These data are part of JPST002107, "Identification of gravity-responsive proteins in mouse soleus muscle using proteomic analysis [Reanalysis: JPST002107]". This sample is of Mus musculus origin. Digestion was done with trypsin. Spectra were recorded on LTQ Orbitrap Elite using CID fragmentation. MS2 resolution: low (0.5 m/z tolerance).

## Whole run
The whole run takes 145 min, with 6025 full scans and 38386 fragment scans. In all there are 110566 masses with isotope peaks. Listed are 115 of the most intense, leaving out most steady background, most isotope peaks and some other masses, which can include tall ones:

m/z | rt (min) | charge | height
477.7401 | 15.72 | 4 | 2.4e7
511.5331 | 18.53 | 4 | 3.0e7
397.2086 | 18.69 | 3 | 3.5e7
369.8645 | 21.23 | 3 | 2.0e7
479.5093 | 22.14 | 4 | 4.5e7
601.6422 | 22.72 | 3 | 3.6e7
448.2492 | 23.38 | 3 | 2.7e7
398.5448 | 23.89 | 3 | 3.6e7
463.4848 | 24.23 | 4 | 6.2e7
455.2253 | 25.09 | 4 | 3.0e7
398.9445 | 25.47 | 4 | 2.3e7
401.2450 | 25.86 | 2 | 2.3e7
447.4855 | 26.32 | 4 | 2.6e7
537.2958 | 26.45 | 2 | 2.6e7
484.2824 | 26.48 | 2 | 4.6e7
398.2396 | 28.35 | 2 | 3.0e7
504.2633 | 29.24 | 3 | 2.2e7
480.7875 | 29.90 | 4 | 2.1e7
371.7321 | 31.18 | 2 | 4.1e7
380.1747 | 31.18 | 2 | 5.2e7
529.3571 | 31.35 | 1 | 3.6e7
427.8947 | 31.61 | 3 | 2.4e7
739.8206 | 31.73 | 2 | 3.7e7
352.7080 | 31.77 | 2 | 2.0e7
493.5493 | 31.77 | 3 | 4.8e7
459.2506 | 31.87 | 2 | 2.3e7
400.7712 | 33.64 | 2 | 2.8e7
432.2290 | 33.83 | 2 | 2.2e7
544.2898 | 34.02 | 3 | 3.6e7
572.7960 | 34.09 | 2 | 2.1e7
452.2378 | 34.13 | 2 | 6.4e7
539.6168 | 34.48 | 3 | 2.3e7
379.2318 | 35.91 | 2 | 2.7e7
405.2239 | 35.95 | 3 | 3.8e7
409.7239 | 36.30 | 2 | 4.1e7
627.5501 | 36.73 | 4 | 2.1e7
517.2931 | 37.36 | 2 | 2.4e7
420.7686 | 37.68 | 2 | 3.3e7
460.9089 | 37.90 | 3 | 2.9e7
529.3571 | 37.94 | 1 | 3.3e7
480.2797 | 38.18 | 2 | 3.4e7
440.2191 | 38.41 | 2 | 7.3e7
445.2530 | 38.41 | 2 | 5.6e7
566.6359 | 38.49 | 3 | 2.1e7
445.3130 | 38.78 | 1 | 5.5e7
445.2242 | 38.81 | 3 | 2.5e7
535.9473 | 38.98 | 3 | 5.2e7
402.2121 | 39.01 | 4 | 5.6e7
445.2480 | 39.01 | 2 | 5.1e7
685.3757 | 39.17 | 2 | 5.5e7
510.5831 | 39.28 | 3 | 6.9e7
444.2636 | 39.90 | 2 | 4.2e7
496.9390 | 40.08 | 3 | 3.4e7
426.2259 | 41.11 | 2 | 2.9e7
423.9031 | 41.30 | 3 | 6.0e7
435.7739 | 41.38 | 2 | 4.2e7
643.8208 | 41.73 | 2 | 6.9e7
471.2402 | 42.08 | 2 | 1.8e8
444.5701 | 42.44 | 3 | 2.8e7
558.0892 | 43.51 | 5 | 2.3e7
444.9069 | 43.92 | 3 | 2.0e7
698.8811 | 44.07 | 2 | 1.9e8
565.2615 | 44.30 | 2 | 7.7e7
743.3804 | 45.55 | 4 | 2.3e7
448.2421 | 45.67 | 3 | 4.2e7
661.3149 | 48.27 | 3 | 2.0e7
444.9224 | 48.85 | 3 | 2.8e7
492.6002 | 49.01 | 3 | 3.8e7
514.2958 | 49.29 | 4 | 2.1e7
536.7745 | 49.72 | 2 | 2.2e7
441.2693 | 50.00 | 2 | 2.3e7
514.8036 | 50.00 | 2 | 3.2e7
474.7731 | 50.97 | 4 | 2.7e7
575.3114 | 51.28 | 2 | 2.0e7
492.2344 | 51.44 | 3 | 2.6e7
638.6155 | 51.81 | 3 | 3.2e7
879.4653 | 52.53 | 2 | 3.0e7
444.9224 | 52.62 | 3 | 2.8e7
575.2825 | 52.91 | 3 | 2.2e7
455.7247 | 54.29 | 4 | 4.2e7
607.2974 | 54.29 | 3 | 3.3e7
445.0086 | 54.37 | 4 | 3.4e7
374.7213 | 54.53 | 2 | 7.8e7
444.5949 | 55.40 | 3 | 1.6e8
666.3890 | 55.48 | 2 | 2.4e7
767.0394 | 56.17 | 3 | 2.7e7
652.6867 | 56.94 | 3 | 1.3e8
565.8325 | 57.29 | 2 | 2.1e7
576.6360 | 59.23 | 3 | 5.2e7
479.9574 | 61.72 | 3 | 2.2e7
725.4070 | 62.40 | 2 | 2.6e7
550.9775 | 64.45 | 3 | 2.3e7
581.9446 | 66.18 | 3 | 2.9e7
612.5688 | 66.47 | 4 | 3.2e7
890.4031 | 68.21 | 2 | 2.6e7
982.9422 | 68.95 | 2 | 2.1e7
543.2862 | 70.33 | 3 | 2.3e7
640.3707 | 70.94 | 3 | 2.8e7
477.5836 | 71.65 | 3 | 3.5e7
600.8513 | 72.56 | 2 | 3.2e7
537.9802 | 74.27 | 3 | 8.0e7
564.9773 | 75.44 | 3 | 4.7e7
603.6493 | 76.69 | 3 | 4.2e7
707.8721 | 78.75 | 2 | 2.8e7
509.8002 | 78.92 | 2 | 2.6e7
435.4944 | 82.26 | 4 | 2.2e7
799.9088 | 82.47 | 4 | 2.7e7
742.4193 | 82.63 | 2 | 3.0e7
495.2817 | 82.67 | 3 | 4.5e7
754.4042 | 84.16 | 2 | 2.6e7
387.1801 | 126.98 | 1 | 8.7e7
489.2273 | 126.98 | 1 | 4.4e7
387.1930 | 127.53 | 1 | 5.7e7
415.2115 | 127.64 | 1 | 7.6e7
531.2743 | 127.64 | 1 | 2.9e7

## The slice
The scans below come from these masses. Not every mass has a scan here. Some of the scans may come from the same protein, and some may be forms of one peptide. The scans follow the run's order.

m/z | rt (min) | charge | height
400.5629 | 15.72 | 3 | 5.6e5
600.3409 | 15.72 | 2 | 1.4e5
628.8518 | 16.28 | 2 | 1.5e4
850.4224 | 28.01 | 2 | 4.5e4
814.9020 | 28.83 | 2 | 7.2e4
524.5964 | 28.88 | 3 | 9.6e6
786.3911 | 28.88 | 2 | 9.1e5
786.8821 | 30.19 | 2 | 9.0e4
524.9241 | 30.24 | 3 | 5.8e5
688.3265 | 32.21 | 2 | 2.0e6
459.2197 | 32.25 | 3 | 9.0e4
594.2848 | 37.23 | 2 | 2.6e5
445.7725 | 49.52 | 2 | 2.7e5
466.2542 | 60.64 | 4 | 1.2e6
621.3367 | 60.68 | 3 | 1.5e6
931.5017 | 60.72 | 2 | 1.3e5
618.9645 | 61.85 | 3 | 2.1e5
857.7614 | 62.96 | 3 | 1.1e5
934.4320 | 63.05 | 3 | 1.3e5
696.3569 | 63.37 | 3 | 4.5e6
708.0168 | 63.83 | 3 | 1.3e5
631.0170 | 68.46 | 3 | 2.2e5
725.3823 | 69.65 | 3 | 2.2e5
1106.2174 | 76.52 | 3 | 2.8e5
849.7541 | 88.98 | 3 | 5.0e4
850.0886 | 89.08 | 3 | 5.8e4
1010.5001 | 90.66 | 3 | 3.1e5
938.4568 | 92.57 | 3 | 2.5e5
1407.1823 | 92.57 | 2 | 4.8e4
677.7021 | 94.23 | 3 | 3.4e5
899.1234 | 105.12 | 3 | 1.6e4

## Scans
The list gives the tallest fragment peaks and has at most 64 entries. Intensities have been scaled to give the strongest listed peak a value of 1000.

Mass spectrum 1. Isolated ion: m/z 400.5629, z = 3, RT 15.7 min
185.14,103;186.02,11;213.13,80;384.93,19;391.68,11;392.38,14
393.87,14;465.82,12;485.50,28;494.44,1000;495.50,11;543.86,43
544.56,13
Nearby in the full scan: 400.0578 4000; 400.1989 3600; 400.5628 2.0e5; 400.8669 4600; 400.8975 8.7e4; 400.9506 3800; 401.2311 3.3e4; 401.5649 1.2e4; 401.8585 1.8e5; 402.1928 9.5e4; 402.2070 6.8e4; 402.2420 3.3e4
Best candidate: LVGGTTPGKGGQK
Posterior probability: 0.90
Close rivals: none in contention
What each peak is: [(494.44, "y11(2+)"), (543.86, "y12(2+)"), (213.13, "b2"), (485.50, "y11-H2O(2+)"), (185.14, "a2")]

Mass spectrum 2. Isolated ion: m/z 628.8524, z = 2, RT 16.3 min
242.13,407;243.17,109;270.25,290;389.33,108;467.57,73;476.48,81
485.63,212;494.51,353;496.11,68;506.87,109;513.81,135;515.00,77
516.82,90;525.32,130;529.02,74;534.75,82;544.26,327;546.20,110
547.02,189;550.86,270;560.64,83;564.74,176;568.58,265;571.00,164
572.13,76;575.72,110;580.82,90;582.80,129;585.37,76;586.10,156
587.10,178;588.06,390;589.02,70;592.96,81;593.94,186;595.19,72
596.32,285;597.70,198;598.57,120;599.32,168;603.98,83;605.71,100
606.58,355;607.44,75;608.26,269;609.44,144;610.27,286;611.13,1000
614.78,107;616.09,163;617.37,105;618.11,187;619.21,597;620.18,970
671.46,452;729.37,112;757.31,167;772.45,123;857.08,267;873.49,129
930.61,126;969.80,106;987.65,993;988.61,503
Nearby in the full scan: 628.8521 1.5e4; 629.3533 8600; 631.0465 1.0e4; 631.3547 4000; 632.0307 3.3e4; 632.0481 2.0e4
Relative to scan 1, this peptide measures about 57.02 Da heavier. Recurring here: that scan's y11(2+) and y12(2+). Moved by the same mass: that scan's b2 to 270.25.
Best candidate: (+57.02)-LVGGTTPGKGGQK
Posterior probability: 0.50
Close rivals: none in contention
What each peak is: [(389.33, "y4"), (671.46, "y7"), (772.45, "y8"), (873.49, "y9"), (930.61, "y10"), (987.65, "y11"), (494.51, "y11(2+)"), (544.26, "y12(2+)"), (270.25, "b2"), (467.57, "b5-H2O"), (242.13, "a2"), (620.18, "p-H2O(2+)"), (988.61, "y11 isotope")]

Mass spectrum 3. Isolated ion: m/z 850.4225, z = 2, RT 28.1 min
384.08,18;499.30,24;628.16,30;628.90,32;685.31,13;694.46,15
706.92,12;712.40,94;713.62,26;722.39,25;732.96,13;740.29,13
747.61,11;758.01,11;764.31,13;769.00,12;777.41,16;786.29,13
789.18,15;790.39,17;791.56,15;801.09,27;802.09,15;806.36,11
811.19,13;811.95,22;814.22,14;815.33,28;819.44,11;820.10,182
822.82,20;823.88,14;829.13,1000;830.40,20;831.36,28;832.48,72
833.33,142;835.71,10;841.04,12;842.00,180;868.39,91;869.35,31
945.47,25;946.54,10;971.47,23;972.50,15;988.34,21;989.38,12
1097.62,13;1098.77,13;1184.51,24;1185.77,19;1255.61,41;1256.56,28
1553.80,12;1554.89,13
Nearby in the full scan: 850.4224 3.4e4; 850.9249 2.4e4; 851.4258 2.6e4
Best candidate: (+43.01)-SGTRASNDRPPGTGGVK
Posterior probability: 0.35
Close rivals: none in contention
What each peak is: [(712.40, "y8"), (868.39, "y9"), (1184.51, "y12"), (1255.61, "y13"), (628.16, "y13(2+)"), (832.48, "b8"), (988.34, "b9"), (499.30, "b5-NH3"), (815.33, "b8-NH3"), (971.47, "b9-NH3"), (869.35, "y9 isotope"), (972.50, "b9-NH3 isotope"), (989.38, "b9 isotope"), (1256.56, "y13 isotope")]

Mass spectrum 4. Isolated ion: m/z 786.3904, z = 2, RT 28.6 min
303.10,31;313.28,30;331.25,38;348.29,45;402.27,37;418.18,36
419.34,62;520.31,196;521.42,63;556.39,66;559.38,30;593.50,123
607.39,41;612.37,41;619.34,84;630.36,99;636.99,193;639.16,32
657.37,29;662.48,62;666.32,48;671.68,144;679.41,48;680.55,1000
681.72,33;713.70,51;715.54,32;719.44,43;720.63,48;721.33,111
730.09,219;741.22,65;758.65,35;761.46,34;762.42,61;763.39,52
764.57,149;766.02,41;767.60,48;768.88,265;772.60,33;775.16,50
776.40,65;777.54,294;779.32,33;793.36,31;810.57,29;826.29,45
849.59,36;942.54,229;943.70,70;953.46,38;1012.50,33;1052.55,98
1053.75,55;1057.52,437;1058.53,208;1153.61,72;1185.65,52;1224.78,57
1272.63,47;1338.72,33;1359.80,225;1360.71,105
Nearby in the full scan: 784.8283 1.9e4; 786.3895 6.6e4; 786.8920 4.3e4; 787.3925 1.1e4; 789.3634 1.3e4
Best candidate: IVSSKDYC(+57.02)VTANSK
Posterior probability: 0.99
Close rivals: none in contention
What each peak is: [(348.29, "y3"), (419.34, "y4"), (520.31, "y5"), (619.34, "y6"), (779.32, "y7"), (942.54, "y8"), (1057.52, "y9"), (1185.65, "y10"), (593.50, "y10(2+)"), (1272.63, "y11"), (636.99, "y11(2+)"), (1359.80, "y12"), (680.55, "y12(2+)"), (730.09, "y13(2+)"), (630.36, "b6"), (793.36, "b7"), (953.46, "b8"), (1052.55, "b9"), (1153.61, "b10"), (1224.78, "b11"), (1338.72, "b12"), (331.25, "y3-NH3"), (402.27, "y4-NH3"), (761.46, "y7-H2O"), (762.42, "y7-NH3"), (612.37, "b6-H2O"), (776.40, "b7-NH3"), (777.54, "p-H2O(2+)"), (521.42, "y5 isotope"), (943.70, "y8 isotope"), (1053.75, "b9 isotope"), (1058.53, "y9 isotope"), (1360.71, "y12 isotope")]

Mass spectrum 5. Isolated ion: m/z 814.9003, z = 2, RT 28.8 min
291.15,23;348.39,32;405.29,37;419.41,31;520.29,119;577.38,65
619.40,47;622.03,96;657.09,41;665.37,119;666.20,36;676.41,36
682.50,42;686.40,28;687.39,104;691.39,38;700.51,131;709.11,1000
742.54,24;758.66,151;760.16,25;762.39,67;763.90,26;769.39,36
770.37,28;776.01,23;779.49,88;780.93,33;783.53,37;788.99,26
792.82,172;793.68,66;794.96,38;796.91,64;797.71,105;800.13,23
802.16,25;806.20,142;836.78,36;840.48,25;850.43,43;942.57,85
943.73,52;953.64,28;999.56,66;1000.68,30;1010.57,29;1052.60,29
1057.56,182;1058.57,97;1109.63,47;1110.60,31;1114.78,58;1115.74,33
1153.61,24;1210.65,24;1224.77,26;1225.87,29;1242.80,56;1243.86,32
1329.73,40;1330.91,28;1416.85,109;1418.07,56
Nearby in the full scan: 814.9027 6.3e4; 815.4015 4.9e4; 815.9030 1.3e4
Relative to scan 4, the neutral mass is about 57.02 Da heavier. Shared peaks include that scan's y3, y4, y5, y6, y7, y8 and y9. Moved by the same mass: that scan's b6 to 687.39, b7 to 850.43, b8 to 1010.57, b9 to 1109.63, b10 to 1210.65.
Best candidate: IVSSK(+57.02)DYC(+57.02)VTANSK
Posterior probability: 0.65
Close rivals: IVSSKD(+57.02)YC(+57.02)VTANSK, 0.05
Localization is not certain.
What each peak is, assuming the first: [(348.39, "y3"), (419.41, "y4"), (520.29, "y5"), (619.40, "y6"), (779.49, "y7"), (942.57, "y8"), (1057.56, "y9"), (1242.80, "y10"), (622.03, "y10(2+)"), (1329.73, "y11"), (665.37, "y11(2+)"), (1416.85, "y12"), (709.11, "y12(2+)"), (758.66, "y13(2+)"), (687.39, "b6"), (850.43, "b7"), (1010.57, "b8"), (1109.63, "b9"), (1210.65, "b10"), (762.39, "y7-NH3"), (1224.77, "y10-H2O"), (806.20, "p-H2O(2+)"), (943.73, "y8 isotope"), (1058.57, "y9 isotope"), (1110.60, "b9 isotope"), (1243.86, "y10 isotope"), (1330.91, "y11 isotope")]

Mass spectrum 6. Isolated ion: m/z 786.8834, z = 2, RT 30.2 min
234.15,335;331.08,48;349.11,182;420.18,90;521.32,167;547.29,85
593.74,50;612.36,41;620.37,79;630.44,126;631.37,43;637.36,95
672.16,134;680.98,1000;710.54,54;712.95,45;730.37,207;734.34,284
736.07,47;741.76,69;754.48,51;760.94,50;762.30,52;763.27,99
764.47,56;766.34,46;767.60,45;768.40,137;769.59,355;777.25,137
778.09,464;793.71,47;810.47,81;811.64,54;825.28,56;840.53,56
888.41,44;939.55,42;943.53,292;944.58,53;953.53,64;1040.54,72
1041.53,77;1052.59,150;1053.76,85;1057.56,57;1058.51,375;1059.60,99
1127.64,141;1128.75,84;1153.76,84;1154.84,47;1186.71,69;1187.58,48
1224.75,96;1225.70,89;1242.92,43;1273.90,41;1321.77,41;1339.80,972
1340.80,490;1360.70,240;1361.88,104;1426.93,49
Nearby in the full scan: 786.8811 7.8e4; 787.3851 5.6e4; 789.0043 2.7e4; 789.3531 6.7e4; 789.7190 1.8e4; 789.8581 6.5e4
Relative to scan 4, this peptide measures about 0.99 Da heavier. Recurring here: that scan's b6, b8, b9, b10, b11, y11(2+), y12(2+) and y13(2+).
Best candidate: IVSSKDYC(+57.02)VTAN(+0.98)SK
Posterior probability: 0.98
Close rivals: none in contention
What each peak is: [(234.15, "y2"), (349.11, "y3"), (420.18, "y4"), (521.32, "y5"), (620.37, "y6"), (943.53, "y8"), (1058.51, "y9"), (1186.71, "y10"), (637.36, "y11(2+)"), (1360.70, "y12"), (680.98, "y12(2+)"), (730.37, "y13(2+)"), (630.44, "b6"), (953.53, "b8"), (1052.59, "b9"), (1153.76, "b10"), (1224.75, "b11"), (1339.80, "b12"), (1040.54, "y9-H2O"), (1041.53, "y9-NH3"), (612.36, "b6-H2O"), (1321.77, "b12-H2O"), (778.09, "p-H2O(2+)"), (631.37, "b6 isotope"), (944.58, "y8 isotope"), (1053.76, "b9 isotope"), (1059.60, "y9 isotope"), (1154.84, "b10 isotope"), (1187.58, "y10 isotope"), (1225.70, "b11 isotope"), (1340.80, "b12 isotope"), (1361.88, "y12 isotope")]

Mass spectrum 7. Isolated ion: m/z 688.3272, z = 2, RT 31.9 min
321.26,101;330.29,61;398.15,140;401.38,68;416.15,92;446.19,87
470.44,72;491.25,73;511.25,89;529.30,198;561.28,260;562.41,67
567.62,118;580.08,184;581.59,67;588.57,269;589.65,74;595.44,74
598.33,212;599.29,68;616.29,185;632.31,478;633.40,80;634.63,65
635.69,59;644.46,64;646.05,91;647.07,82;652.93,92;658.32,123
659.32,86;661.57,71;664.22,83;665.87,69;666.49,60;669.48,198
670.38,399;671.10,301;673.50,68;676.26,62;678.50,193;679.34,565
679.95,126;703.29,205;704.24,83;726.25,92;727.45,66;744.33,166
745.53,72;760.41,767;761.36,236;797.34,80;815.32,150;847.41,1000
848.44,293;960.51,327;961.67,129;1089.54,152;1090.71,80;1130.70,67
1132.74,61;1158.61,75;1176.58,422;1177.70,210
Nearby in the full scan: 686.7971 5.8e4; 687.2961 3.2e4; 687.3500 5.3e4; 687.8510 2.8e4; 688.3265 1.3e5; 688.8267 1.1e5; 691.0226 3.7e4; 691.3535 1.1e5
Best candidate: AQSELSGAADEAAR
Posterior probability: 0.99
Close rivals: none in contention
What each peak is: [(446.19, "y4"), (561.28, "y5"), (632.31, "y6"), (703.29, "y7"), (760.41, "y8"), (847.41, "y9"), (960.51, "y10"), (1089.54, "y11"), (1176.58, "y12"), (652.93, "y13(2+)"), (416.15, "b4"), (529.30, "b5"), (616.29, "b6"), (744.33, "b8"), (815.32, "b9"), (1158.61, "y12-H2O"), (398.15, "b4-H2O"), (511.25, "b5-H2O"), (598.33, "b6-H2O"), (797.34, "b9-H2O"), (679.34, "p-H2O(2+)"), (562.41, "y5 isotope"), (633.40, "y6 isotope"), (704.24, "y7 isotope"), (745.53, "b8 isotope"), (761.36, "y8 isotope"), (848.44, "y9 isotope"), (961.67, "y10 isotope"), (1090.71, "y11 isotope"), (1177.70, "y12 isotope")]

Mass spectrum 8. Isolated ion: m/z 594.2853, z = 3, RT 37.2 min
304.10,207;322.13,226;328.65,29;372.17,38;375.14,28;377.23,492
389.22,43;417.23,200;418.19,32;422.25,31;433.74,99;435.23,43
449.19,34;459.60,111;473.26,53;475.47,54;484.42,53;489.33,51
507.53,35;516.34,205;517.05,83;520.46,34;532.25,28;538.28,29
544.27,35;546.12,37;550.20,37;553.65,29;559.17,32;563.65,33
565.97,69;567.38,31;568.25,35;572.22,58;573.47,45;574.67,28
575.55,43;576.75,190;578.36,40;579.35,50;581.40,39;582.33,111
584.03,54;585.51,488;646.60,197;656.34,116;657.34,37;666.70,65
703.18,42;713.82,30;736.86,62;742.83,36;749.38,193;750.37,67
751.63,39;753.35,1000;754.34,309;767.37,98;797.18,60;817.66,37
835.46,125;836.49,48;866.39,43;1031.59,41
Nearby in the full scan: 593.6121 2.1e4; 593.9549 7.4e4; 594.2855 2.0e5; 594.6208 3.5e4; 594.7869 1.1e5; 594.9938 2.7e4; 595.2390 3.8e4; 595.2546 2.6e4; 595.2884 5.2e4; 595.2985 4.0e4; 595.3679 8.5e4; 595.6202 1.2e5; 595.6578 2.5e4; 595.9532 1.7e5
Best candidate: RYEYHPVC(+57.02)ADLQTK picked at isotope +1
Posterior probability: 0.60
Close rivals: none in contention
What each peak is: [(489.33, "y4"), (835.46, "y7"), (1031.59, "y9"), (516.34, "y9(2+)"), (449.19, "b3"), (749.38, "b5"), (473.26, "b7(2+)"), (646.60, "b10(2+)"), (750.37, "b5 isotope"), (836.49, "y7 isotope")]

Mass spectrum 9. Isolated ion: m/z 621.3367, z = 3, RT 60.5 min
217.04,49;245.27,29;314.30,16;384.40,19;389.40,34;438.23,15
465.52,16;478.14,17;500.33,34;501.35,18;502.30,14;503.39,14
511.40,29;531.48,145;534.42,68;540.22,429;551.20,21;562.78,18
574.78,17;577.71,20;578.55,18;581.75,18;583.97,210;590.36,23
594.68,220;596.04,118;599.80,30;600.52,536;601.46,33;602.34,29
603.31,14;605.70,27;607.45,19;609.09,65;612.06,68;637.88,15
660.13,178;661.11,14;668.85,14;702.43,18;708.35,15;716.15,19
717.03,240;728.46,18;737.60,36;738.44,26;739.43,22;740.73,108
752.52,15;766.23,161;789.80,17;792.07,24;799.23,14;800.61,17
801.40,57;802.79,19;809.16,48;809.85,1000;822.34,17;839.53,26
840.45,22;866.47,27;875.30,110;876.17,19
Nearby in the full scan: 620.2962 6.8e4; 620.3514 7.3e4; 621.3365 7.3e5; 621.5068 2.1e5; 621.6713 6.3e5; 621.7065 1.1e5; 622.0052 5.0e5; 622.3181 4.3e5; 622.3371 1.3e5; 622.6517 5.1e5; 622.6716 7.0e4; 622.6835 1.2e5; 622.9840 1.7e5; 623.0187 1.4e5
Best candidate: IMSVIKEWGTGRDTLR
Posterior probability: 0.99
Close rivals: none in contention
What each peak is: [(875.30, "y8"), (531.48, "y9(2+)"), (596.04, "y10(2+)"), (766.23, "y13(2+)"), (809.85, "y14(2+)"), (540.22, "y14(3+)"), (583.97, "y15(3+)"), (217.04, "a2"), (660.13, "y5 or y11(2+)"), (876.17, "y8 isotope")]

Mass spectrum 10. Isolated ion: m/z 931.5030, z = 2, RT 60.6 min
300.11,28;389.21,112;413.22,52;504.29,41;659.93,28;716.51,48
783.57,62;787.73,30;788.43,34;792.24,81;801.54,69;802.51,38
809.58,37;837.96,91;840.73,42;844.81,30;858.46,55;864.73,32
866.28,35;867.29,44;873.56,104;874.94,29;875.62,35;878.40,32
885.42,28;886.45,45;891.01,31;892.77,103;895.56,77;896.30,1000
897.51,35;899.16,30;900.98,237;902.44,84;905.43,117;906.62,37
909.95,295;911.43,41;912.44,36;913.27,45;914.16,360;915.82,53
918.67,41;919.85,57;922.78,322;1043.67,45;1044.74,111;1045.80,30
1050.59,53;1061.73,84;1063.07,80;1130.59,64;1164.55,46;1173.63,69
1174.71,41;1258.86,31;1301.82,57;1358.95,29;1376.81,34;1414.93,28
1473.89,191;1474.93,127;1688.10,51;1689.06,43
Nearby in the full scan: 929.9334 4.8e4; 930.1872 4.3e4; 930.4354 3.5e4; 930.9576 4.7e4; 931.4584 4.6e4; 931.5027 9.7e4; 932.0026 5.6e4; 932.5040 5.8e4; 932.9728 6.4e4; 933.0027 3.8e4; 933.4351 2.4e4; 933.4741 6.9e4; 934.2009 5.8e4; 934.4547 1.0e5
Best candidate: IMSVIKEWGTGRDTLR
Posterior probability: 0.99
Close rivals: none in contention
What each peak is: [(389.21, "y3"), (504.29, "y4"), (875.62, "y8"), (1061.73, "y9"), (659.93, "y11(2+)"), (716.51, "y12(2+)"), (809.58, "y14(2+)"), (1044.74, "b9"), (1358.95, "b12"), (1473.89, "b13"), (1688.10, "b15"), (858.46, "y8-NH3"), (1043.67, "y9-H2O"), (1173.63, "y10-NH3"), (1301.82, "y11-NH3"), (1414.93, "y12-NH3"), (413.22, "b4-H2O"), (783.57, "b7-H2O"), (922.78, "p-H2O(2+)"), (1045.80, "b9 isotope"), (1474.93, "b13 isotope"), (1689.06, "b15 isotope")]

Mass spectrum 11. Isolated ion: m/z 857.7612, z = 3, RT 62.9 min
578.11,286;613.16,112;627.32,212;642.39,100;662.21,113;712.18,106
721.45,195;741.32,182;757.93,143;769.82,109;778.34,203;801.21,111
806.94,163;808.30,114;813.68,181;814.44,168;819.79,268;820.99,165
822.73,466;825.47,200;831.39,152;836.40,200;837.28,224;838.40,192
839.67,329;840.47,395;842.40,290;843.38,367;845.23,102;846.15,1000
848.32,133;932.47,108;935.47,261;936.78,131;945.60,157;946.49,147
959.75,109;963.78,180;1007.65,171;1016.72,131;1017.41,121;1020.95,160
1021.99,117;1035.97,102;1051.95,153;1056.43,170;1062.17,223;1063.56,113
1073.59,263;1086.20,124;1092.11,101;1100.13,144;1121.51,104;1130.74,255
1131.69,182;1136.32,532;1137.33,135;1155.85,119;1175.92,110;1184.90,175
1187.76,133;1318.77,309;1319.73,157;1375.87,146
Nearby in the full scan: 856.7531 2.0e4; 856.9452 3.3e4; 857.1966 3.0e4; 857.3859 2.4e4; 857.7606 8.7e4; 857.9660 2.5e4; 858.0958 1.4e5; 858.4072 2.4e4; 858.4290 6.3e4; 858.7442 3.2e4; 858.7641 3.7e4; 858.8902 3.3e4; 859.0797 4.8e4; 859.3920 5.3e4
Best candidate: WNTEDK(+57.02)VSHVSTGGGASLELLEGK
Posterior probability: 0.50
Close rivals: WNTED(+57.02)KVSHVSTGGGASLELLEGK, 0.10; WNTEDKVSH(+57.02)VSTGGGASLELLEGK, 0.05
Localization is not certain.
What each peak is, assuming the first: [(959.75, "y9"), (1016.72, "y10"), (1073.59, "y11"), (1130.74, "y12"), (1318.77, "y14"), (963.78, "y19(2+)"), (1136.32, "y22(2+)"), (831.39, "b6"), (1017.41, "b8"), (578.11, "b9(2+)"), (627.32, "b10(2+)"), (721.45, "b12(2+)"), (806.94, "b15(2+)"), (842.40, "b16(2+)"), (1063.56, "b20(2+)"), (778.34, "b14(2+) or y16(2+)"), (1131.69, "y12 isotope"), (1319.73, "y14 isotope")]

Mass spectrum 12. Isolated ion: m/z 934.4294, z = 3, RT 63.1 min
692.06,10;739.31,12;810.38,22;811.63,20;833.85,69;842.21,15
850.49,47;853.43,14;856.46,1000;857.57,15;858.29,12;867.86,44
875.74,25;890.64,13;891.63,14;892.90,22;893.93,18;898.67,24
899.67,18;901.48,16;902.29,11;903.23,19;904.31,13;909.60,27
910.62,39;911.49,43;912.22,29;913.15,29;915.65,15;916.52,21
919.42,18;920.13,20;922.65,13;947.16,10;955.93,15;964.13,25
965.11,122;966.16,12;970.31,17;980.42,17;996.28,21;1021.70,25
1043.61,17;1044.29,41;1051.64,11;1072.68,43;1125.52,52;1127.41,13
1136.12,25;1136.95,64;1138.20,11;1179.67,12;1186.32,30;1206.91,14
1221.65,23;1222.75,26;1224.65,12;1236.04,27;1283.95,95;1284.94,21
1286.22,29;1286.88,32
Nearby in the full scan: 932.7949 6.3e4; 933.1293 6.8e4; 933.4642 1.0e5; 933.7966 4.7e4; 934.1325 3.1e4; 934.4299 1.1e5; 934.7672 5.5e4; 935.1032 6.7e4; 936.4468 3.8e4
Best candidate: TVHQN(+0.98)SIFHC(+57.02)PTQAQAAVAQC(+57.02)FER
Posterior probability: 0.20
Close rivals: TVHQNSIFHC(+57.02)PTQ(+0.98)AQAAVAQC(+57.02)FER, 0.20; TVHQ(+0.98)NSIFHC(+57.02)PTQAQAAVAQC(+57.02)FER, 0.10; TVHQNSIFHC(+57.02)PTQAQ(+0.98)AAVAQC(+57.02)FER, 0.10
Localization is not certain.
What each peak is, assuming the first: [(810.38, "y6"), (909.60, "y7")]

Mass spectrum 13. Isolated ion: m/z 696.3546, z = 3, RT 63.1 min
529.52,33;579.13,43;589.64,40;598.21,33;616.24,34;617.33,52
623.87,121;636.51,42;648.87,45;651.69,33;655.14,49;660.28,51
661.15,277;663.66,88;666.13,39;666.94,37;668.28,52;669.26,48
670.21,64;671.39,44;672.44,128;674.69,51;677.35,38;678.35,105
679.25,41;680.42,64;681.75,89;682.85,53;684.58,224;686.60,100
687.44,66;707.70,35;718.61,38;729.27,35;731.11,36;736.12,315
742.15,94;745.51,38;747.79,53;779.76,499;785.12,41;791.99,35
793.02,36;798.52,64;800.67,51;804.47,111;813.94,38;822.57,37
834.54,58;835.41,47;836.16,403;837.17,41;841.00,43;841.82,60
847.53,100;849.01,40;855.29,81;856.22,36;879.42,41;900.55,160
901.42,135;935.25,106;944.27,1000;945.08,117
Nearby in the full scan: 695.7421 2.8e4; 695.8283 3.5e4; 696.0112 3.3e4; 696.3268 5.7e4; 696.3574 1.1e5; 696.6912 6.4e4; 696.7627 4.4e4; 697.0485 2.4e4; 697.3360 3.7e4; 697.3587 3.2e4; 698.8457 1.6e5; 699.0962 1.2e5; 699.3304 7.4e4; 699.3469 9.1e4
Best candidate: AQSELSGAADEAARAEIQIR picked at isotope +1
Posterior probability: 0.75
Close rivals: AQSELSGAADEAARAEIQ(+0.98)IR, 0.05
What each peak is, assuming the first: [(736.12, "y14(2+)"), (944.27, "y18(2+)"), (616.24, "b6"), (779.76, "y15(2+) or b16(2+)"), (836.16, "y16(2+) or b17(2+)")]

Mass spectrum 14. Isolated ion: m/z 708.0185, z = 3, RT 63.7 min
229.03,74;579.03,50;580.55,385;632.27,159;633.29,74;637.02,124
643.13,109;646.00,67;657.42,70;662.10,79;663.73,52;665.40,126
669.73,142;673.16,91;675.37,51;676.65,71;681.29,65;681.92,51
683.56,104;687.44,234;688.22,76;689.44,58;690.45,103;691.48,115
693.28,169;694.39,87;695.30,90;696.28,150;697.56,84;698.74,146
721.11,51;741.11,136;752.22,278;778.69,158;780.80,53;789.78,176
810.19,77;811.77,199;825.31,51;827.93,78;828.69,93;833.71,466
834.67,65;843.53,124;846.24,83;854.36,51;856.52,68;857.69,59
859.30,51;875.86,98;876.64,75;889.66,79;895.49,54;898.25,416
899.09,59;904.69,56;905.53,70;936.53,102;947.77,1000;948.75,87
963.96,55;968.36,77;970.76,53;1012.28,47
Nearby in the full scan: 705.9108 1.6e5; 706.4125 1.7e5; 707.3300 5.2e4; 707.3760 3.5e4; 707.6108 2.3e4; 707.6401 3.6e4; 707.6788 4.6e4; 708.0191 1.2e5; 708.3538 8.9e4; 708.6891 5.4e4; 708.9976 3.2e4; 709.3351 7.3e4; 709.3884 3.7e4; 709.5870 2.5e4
Best candidate: VEVEYETLPGWKADTTGAR
Posterior probability: 0.99
Close rivals: none in contention
What each peak is: [(691.48, "y7"), (580.55, "y11(2+)"), (637.02, "y12(2+)"), (687.44, "y13(2+)"), (833.71, "y15(2+)"), (898.25, "y16(2+)"), (947.77, "y17(2+)"), (632.27, "y17(3+)"), (1012.28, "y18(2+)"), (752.22, "y14(2+) or b13(2+)")]

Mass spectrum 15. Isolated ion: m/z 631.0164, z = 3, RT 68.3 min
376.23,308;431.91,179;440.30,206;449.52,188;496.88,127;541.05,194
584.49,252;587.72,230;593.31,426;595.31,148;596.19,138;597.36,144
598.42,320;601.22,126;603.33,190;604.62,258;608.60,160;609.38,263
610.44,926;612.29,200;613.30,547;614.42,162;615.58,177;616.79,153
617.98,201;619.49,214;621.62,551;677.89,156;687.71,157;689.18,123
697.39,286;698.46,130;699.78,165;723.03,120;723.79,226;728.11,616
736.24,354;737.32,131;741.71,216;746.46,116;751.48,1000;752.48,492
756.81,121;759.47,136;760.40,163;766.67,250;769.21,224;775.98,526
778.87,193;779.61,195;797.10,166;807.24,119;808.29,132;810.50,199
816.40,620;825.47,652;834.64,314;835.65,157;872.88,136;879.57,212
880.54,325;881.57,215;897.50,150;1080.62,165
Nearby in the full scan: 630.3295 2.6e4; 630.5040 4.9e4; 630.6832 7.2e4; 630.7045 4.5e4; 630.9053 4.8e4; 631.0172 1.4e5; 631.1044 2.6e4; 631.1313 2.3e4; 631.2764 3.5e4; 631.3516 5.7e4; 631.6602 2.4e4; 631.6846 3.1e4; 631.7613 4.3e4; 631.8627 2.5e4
Best candidate: (+43.01)-AKVEQVLSLEPQHELK
Posterior probability: 0.60
Close rivals: AK(+43.01)VEQVLSLEPQHELK, 0.20
Localization is not certain.
What each peak is, assuming the first: [(751.48, "y6"), (376.23, "y6(2+)"), (880.54, "y7"), (1080.62, "y9"), (541.05, "y9(2+)"), (597.36, "y10(2+)"), (593.31, "y15(3+)"), (619.49, "b11(2+)"), (816.40, "b14(2+)"), (872.88, "b15(2+)"), (610.44, "b11-H2O(2+)"), (752.48, "y6 isotope"), (881.57, "y7 isotope")]

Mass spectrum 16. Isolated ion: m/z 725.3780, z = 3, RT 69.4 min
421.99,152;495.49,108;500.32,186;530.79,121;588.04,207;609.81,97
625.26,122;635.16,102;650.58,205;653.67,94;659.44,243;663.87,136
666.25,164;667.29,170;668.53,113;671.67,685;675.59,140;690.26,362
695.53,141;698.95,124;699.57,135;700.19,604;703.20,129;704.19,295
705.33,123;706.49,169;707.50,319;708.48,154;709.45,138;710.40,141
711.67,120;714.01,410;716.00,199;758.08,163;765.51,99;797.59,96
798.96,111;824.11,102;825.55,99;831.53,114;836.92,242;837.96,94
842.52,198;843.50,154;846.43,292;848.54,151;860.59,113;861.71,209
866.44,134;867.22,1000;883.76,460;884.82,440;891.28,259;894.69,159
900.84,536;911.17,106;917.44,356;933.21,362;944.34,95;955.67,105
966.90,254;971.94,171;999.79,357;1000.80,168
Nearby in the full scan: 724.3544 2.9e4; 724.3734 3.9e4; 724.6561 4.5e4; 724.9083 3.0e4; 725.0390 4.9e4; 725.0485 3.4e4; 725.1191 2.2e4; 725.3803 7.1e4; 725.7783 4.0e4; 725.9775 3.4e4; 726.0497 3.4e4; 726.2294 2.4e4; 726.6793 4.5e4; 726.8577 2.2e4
Best candidate: C(+57.02)KDISSAVQAN(+0.98)PALTELSLR
Posterior probability: 0.45
Close rivals: C(+57.02)KDISSAVQANPALTELSLR picked at isotope +1, 0.40; C(+57.02)KDISSAVQ(+0.98)ANPALTELSLR, 0.10
What each peak is, assuming the first: [(831.53, "y7"), (999.79, "y9"), (495.49, "b9(2+)"), (530.79, "b10(2+)"), (900.84, "b17(2+)")]

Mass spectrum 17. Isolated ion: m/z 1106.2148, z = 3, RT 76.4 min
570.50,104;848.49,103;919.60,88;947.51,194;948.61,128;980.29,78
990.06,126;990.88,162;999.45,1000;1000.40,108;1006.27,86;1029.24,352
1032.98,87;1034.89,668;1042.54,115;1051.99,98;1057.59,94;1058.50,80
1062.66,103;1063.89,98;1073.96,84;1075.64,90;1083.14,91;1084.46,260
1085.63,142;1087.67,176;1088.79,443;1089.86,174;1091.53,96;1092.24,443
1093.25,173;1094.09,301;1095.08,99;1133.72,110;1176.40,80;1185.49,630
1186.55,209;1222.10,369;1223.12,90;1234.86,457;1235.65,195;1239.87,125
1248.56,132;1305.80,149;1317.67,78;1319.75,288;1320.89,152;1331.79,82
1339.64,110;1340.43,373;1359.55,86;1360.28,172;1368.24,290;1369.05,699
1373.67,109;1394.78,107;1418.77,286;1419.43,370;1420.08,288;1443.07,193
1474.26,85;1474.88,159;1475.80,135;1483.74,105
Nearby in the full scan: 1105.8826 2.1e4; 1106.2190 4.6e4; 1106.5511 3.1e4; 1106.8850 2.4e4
Best candidate: VDHQTGPIVWGEPGTNGQHAFYQLIHQGTK picked at isotope +1
Posterior probability: 0.50
Close rivals: VDHQTGPIVWGEPGTN(+0.98)GQHAFYQLIHQGTK, 0.30
What each peak is, assuming the first: [(570.50, "y5"), (1087.67, "y9"), (1305.80, "y11"), (999.45, "y18(2+)"), (1092.24, "y20(2+)"), (1185.49, "y21(2+)"), (1339.64, "y24(2+)"), (1368.24, "y25(2+)"), (1418.77, "y26(2+)"), (1034.89, "y28(3+)"), (848.49, "b8"), (947.51, "b9"), (1133.72, "b10"), (1319.75, "b12"), (1006.27, "b19(2+)"), (1373.67, "b25(2+)"), (1234.86, "y10 or y22(2+)"), (948.61, "b9 isotope"), (1320.89, "b12 isotope")]

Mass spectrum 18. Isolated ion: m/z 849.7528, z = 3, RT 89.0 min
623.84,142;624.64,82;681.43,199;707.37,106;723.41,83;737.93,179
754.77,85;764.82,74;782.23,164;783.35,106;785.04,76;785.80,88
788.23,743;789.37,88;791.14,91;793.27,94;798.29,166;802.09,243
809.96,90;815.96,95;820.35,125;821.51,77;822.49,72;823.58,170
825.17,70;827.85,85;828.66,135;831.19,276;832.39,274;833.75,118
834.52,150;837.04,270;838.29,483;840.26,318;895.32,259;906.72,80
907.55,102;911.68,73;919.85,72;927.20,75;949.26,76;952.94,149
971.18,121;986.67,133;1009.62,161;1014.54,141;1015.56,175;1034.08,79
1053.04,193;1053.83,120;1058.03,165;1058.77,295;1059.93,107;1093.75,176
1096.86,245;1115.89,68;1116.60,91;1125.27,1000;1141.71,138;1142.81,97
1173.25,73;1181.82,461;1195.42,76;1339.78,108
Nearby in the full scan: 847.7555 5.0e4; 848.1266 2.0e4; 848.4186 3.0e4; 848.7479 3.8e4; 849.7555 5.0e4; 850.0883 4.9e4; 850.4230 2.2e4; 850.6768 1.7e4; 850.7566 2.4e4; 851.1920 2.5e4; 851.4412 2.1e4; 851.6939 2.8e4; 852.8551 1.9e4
Best candidate: GQLGSSNDWQLDPTELASKFTPR
Posterior probability: 0.99
Close rivals: none in contention
What each peak is: [(623.84, "y11(2+)"), (681.43, "y12(2+)"), (737.93, "y13(2+)"), (802.09, "y14(2+)"), (895.32, "y15(2+)"), (952.94, "y16(2+)"), (1009.62, "y17(2+)"), (1053.04, "y18(2+)"), (1096.86, "y19(2+)"), (1125.27, "y20(2+)"), (1181.82, "y21(2+)"), (788.23, "y21(3+)"), (1014.54, "b19(2+)")]

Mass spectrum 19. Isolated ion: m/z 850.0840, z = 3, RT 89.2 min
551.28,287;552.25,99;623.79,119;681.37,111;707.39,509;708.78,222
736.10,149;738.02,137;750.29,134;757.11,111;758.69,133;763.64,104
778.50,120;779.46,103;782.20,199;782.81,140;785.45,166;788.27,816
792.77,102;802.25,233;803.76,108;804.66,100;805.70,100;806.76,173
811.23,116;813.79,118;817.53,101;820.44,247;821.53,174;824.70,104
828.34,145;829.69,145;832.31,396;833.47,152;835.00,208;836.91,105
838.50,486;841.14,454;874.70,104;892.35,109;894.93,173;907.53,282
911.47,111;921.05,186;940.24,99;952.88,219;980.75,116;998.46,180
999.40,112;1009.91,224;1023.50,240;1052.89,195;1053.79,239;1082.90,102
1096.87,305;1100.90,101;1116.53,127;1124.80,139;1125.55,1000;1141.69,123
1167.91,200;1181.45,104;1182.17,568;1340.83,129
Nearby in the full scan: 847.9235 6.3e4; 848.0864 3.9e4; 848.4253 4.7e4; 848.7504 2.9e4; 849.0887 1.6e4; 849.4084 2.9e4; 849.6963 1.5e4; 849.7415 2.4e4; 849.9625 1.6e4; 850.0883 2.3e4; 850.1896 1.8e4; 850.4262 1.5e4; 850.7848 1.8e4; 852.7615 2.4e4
Against scan 18, the neutral mass is about 0.99 Da heavier. Shared peaks include that scan's y12(2+), y13(2+), y14(2+), y15(2+), y17(2+), y19(2+), y20(2+) and y21(2+).
Best candidate: GQLGSSN(+0.98)DWQLDPTELASKFTPR
Posterior probability: 0.75
Close rivals: GQLGSSNDWQ(+0.98)LDPTELASKFTPR, 0.15
Localization is not certain.
What each peak is, assuming the first: [(623.79, "y11(2+)"), (681.37, "y12(2+)"), (738.02, "y13(2+)"), (802.25, "y14(2+)"), (894.93, "y15(2+)"), (1009.91, "y17(2+)"), (1053.79, "y18(2+)"), (1096.87, "y19(2+)"), (1125.55, "y20(2+)"), (1182.17, "y21(2+)"), (907.53, "b17(2+)")]

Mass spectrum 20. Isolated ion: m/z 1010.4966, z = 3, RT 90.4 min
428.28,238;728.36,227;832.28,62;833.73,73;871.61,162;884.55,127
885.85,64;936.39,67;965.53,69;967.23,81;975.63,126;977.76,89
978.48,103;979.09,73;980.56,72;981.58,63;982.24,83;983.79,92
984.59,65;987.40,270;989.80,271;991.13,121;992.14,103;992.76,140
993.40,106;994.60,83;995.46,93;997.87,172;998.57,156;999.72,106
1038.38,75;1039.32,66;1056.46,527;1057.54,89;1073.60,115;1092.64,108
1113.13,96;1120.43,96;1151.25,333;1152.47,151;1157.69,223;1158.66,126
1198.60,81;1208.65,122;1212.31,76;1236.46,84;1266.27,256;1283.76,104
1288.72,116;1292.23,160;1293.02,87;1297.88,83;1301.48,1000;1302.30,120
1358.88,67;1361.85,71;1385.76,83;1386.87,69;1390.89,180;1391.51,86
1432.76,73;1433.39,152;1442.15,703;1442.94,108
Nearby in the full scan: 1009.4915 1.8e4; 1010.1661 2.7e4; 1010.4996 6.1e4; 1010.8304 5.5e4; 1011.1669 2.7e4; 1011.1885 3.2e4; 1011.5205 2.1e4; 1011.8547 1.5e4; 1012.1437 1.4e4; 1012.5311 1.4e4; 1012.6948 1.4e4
Best candidate: SKIVEYLQ(+0.98)SYDEITAMTGDGVNDAPALK
Posterior probability: 0.85
Close rivals: none in contention
What each peak is: [(728.36, "y7"), (884.55, "y9"), (1056.46, "y11"), (1157.69, "y12"), (1288.72, "y13"), (991.13, "y19(2+)"), (871.61, "b15(2+)"), (987.40, "b17(2+)"), (1073.60, "b19(2+)"), (1151.25, "b21(2+)"), (1208.65, "b22(2+)"), (1266.27, "b23(2+)"), (1385.76, "b26(2+)"), (1442.15, "b27(2+)"), (1038.38, "y11-H2O"), (978.48, "b17-H2O(2+)"), (1433.39, "b27-H2O(2+)"), (428.28, "y4 or b4"), (1301.48, "y24(2+) or b24(2+)"), (1057.54, "y11 isotope"), (1158.66, "y12 isotope")]

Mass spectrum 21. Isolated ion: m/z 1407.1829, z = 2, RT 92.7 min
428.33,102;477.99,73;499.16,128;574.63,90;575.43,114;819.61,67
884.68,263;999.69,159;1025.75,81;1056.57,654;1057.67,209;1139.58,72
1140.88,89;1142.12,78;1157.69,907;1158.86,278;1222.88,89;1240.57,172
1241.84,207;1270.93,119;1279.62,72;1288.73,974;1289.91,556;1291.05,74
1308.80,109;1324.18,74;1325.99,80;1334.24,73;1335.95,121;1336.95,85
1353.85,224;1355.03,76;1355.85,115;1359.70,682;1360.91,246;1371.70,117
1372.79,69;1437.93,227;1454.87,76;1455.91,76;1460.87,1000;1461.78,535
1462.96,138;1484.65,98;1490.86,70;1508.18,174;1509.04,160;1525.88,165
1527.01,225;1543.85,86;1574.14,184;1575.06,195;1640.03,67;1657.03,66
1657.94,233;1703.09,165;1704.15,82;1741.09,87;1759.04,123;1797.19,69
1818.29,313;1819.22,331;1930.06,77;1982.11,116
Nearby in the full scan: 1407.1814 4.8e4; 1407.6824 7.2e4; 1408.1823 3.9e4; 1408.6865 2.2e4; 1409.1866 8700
Compared with scan 20, the neutral mass is about 216.12 Da lighter. Shared peaks include that scan's y9, y11, y12 and y13.
Best candidate: IVEYLQSYDEITAMTGDGVNDAPALK
Posterior probability: 0.90
Close rivals: none in contention
What each peak is: [(428.33, "y4"), (884.68, "y9"), (999.69, "y10"), (1056.57, "y11"), (1157.69, "y12"), (1288.73, "y13"), (1359.70, "y14"), (1460.87, "y15"), (1574.14, "y16"), (1703.09, "y17"), (1818.29, "y18"), (1240.57, "b10"), (1353.85, "b11"), (1454.87, "b12"), (1525.88, "b13"), (1657.03, "b14"), (1930.06, "b17"), (1139.58, "y12-H2O"), (1025.75, "y20-H2O(2+)"), (1222.88, "b10-H2O"), (1335.95, "b11-H2O"), (1437.93, "b12-NH3"), (1640.03, "b14-NH3"), (1741.09, "b15-NH3"), (1797.19, "b16-H2O"), (1325.99, "a11"), (1057.67, "y11 isotope"), (1158.86, "y12 isotope"), (1289.91, "y13 isotope"), (1336.95, "b11-H2O isotope"), (1355.03, "b11 isotope"), (1455.91, "b12 isotope"), (1461.78, "y15 isotope"), (1575.06, "y16 isotope"), (1704.15, "y17 isotope"), (1819.22, "y18 isotope")]

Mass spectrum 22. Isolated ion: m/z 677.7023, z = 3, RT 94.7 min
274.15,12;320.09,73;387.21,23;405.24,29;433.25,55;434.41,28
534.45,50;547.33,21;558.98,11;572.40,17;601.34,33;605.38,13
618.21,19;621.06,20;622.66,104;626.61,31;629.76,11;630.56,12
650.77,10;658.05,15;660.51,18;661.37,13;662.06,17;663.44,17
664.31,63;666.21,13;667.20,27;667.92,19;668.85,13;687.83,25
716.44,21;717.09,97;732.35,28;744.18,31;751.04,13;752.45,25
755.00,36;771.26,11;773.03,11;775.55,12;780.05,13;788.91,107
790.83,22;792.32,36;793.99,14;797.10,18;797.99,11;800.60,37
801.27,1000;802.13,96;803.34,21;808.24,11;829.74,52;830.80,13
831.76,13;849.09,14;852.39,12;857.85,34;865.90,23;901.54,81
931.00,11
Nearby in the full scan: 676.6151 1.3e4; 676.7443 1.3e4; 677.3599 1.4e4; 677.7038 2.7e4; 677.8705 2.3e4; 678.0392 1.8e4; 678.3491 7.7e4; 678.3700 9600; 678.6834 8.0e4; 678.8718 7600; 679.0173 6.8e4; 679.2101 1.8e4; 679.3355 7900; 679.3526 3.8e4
Best candidate: GFIIPGLRVN(+0.98)GMDILC(+57.02)VR
Posterior probability: 0.60
Close rivals: none in contention
What each peak is: [(547.33, "y4"), (752.45, "y13(2+)"), (801.27, "y14(2+)")]

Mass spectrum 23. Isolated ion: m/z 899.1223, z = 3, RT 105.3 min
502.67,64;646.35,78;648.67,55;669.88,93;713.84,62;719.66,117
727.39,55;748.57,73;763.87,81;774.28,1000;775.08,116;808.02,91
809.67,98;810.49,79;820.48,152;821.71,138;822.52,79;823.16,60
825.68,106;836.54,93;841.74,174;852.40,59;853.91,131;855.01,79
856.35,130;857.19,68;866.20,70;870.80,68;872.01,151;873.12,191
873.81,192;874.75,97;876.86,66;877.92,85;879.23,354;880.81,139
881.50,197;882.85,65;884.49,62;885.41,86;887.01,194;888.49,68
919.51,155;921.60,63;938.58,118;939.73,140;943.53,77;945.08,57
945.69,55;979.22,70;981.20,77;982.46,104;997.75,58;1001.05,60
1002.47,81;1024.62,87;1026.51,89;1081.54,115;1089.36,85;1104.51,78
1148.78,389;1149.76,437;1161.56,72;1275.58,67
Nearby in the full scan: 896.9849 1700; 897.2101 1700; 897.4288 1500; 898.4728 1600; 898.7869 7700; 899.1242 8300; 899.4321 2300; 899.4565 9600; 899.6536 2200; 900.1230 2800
Best candidate: YLLQYQEPIPC(+57.02)EQLVTALC(+57.02)DIK picked at isotope +1
Posterior probability: 0.60
Close rivals: YLLQYQ(+0.98)EPIPC(+57.02)EQLVTALC(+57.02)DIK, 0.10; YLLQ(+0.98)YQEPIPC(+57.02)EQLVTALC(+57.02)DIK, 0.10; YLLQYQEPIPC(+57.02)EQ(+0.98)LVTALC(+57.02)DIK, 0.05
What each peak is, assuming the first: [(719.66, "y6"), (820.48, "y7"), (919.51, "y8"), (774.28, "y13(2+)"), (879.23, "y15(2+)"), (943.53, "y16(2+)"), (1089.36, "y18(2+)"), (809.67, "b6"), (938.58, "b7"), (1148.78, "b9"), (921.60, "b7-NH3"), (823.16, "b13-H2O(2+)")]

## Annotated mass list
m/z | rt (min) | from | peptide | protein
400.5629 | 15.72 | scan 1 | LVGGTTPGKGGQK | Suclg1
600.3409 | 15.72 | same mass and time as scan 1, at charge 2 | LVGGTTPGKGGQK | Suclg1
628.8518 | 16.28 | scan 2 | (+57.02)-LVGGTTPGKGGQK (uncertain) | Suclg1, if the peptide is right
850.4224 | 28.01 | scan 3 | (+43.01)-SGTRASNDRPPGTGGVK (only a guess) | Adss1, if the peptide is right
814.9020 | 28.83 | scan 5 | IVSSK(+57.02)DYC(+57.02)VTANSK (uncertain) | Ldha, if the peptide is right
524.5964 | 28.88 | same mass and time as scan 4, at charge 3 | IVSSKDYC(+57.02)VTANSK | Ldha
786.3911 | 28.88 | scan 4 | IVSSKDYC(+57.02)VTANSK | Ldha
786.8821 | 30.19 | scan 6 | IVSSKDYC(+57.02)VTAN(+0.98)SK | Ldha
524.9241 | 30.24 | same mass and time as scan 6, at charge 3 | IVSSKDYC(+57.02)VTAN(+0.98)SK | Ldha
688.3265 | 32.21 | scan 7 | AQSELSGAADEAAR | Atp5f1d
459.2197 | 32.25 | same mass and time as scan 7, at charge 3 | AQSELSGAADEAAR | Atp5f1d
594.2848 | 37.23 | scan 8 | RYEYHPVC(+57.02)ADLQTK picked at isotope +1 (uncertain) | Chchd3, if the peptide is right
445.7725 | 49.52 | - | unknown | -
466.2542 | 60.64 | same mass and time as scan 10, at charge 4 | IMSVIKEWGTGRDTLR | Atp2a1
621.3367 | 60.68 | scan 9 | IMSVIKEWGTGRDTLR | Atp2a1
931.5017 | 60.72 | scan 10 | IMSVIKEWGTGRDTLR | Atp2a1
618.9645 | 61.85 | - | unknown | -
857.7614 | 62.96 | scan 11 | WNTEDK(+57.02)VSHVSTGGGASLELLEGK (uncertain) | Pgk1, if the peptide is right
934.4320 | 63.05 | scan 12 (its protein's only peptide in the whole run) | TVHQN(+0.98)SIFHC(+57.02)PTQAQAAVAQC(+57.02)FER (only a guess) | Kyat1, if the peptide is right (rests on one peptide)
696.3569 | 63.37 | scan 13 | AQSELSGAADEAARAEIQIR picked at isotope +1 (modification uncertain) | Atp5f1d
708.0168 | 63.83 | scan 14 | VEVEYETLPGWKADTTGAR | Adss1
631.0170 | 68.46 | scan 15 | (+43.01)-AKVEQVLSLEPQHELK (uncertain) | Vapb, if the peptide is right
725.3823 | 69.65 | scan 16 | C(+57.02)KDISSAVQAN(+0.98)PALTELSLR (modification uncertain) | Rnh1
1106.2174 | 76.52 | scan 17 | VDHQTGPIVWGEPGTNGQHAFYQLIHQGTK picked at isotope +1 (uncertain) | Gpi, if the peptide is right
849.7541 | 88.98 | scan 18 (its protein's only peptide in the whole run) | GQLGSSNDWQLDPTELASKFTPR | Kyat1 (rests on one peptide)
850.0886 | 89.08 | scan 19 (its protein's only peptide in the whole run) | GQLGSSN(+0.98)DWQLDPTELASKFTPR (site uncertain) | Kyat1 (rests on one peptide)
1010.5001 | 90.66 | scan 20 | SKIVEYLQ(+0.98)SYDEITAMTGDGVNDAPALK | Atp2a1
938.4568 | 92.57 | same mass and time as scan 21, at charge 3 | IVEYLQSYDEITAMTGDGVNDAPALK | Atp2a1
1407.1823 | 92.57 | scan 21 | IVEYLQSYDEITAMTGDGVNDAPALK | Atp2a1
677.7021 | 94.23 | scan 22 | GFIIPGLRVN(+0.98)GMDILC(+57.02)VR (uncertain) | Pdha2, if the peptide is right
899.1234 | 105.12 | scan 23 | YLLQYQEPIPC(+57.02)EQLVTALC(+57.02)DIK picked at isotope +1 (modification uncertain) | Psma4

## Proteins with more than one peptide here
- Scans 7 and 13: 2 peptides of ATP synthase F(1) complex subunit delta, mitochondrial (Atp5f1d, Q9D3D9). These scans cover residues 137-156 of its 168 residues.
- Scans 9, 10, 20 and 21: 3 peptides of Sarcoplasmic/endoplasmic reticulum calcium ATPase 1 (Atp2a1, Q8R429). These scans cover residues 545-560 and 685-712 of its 994 residues.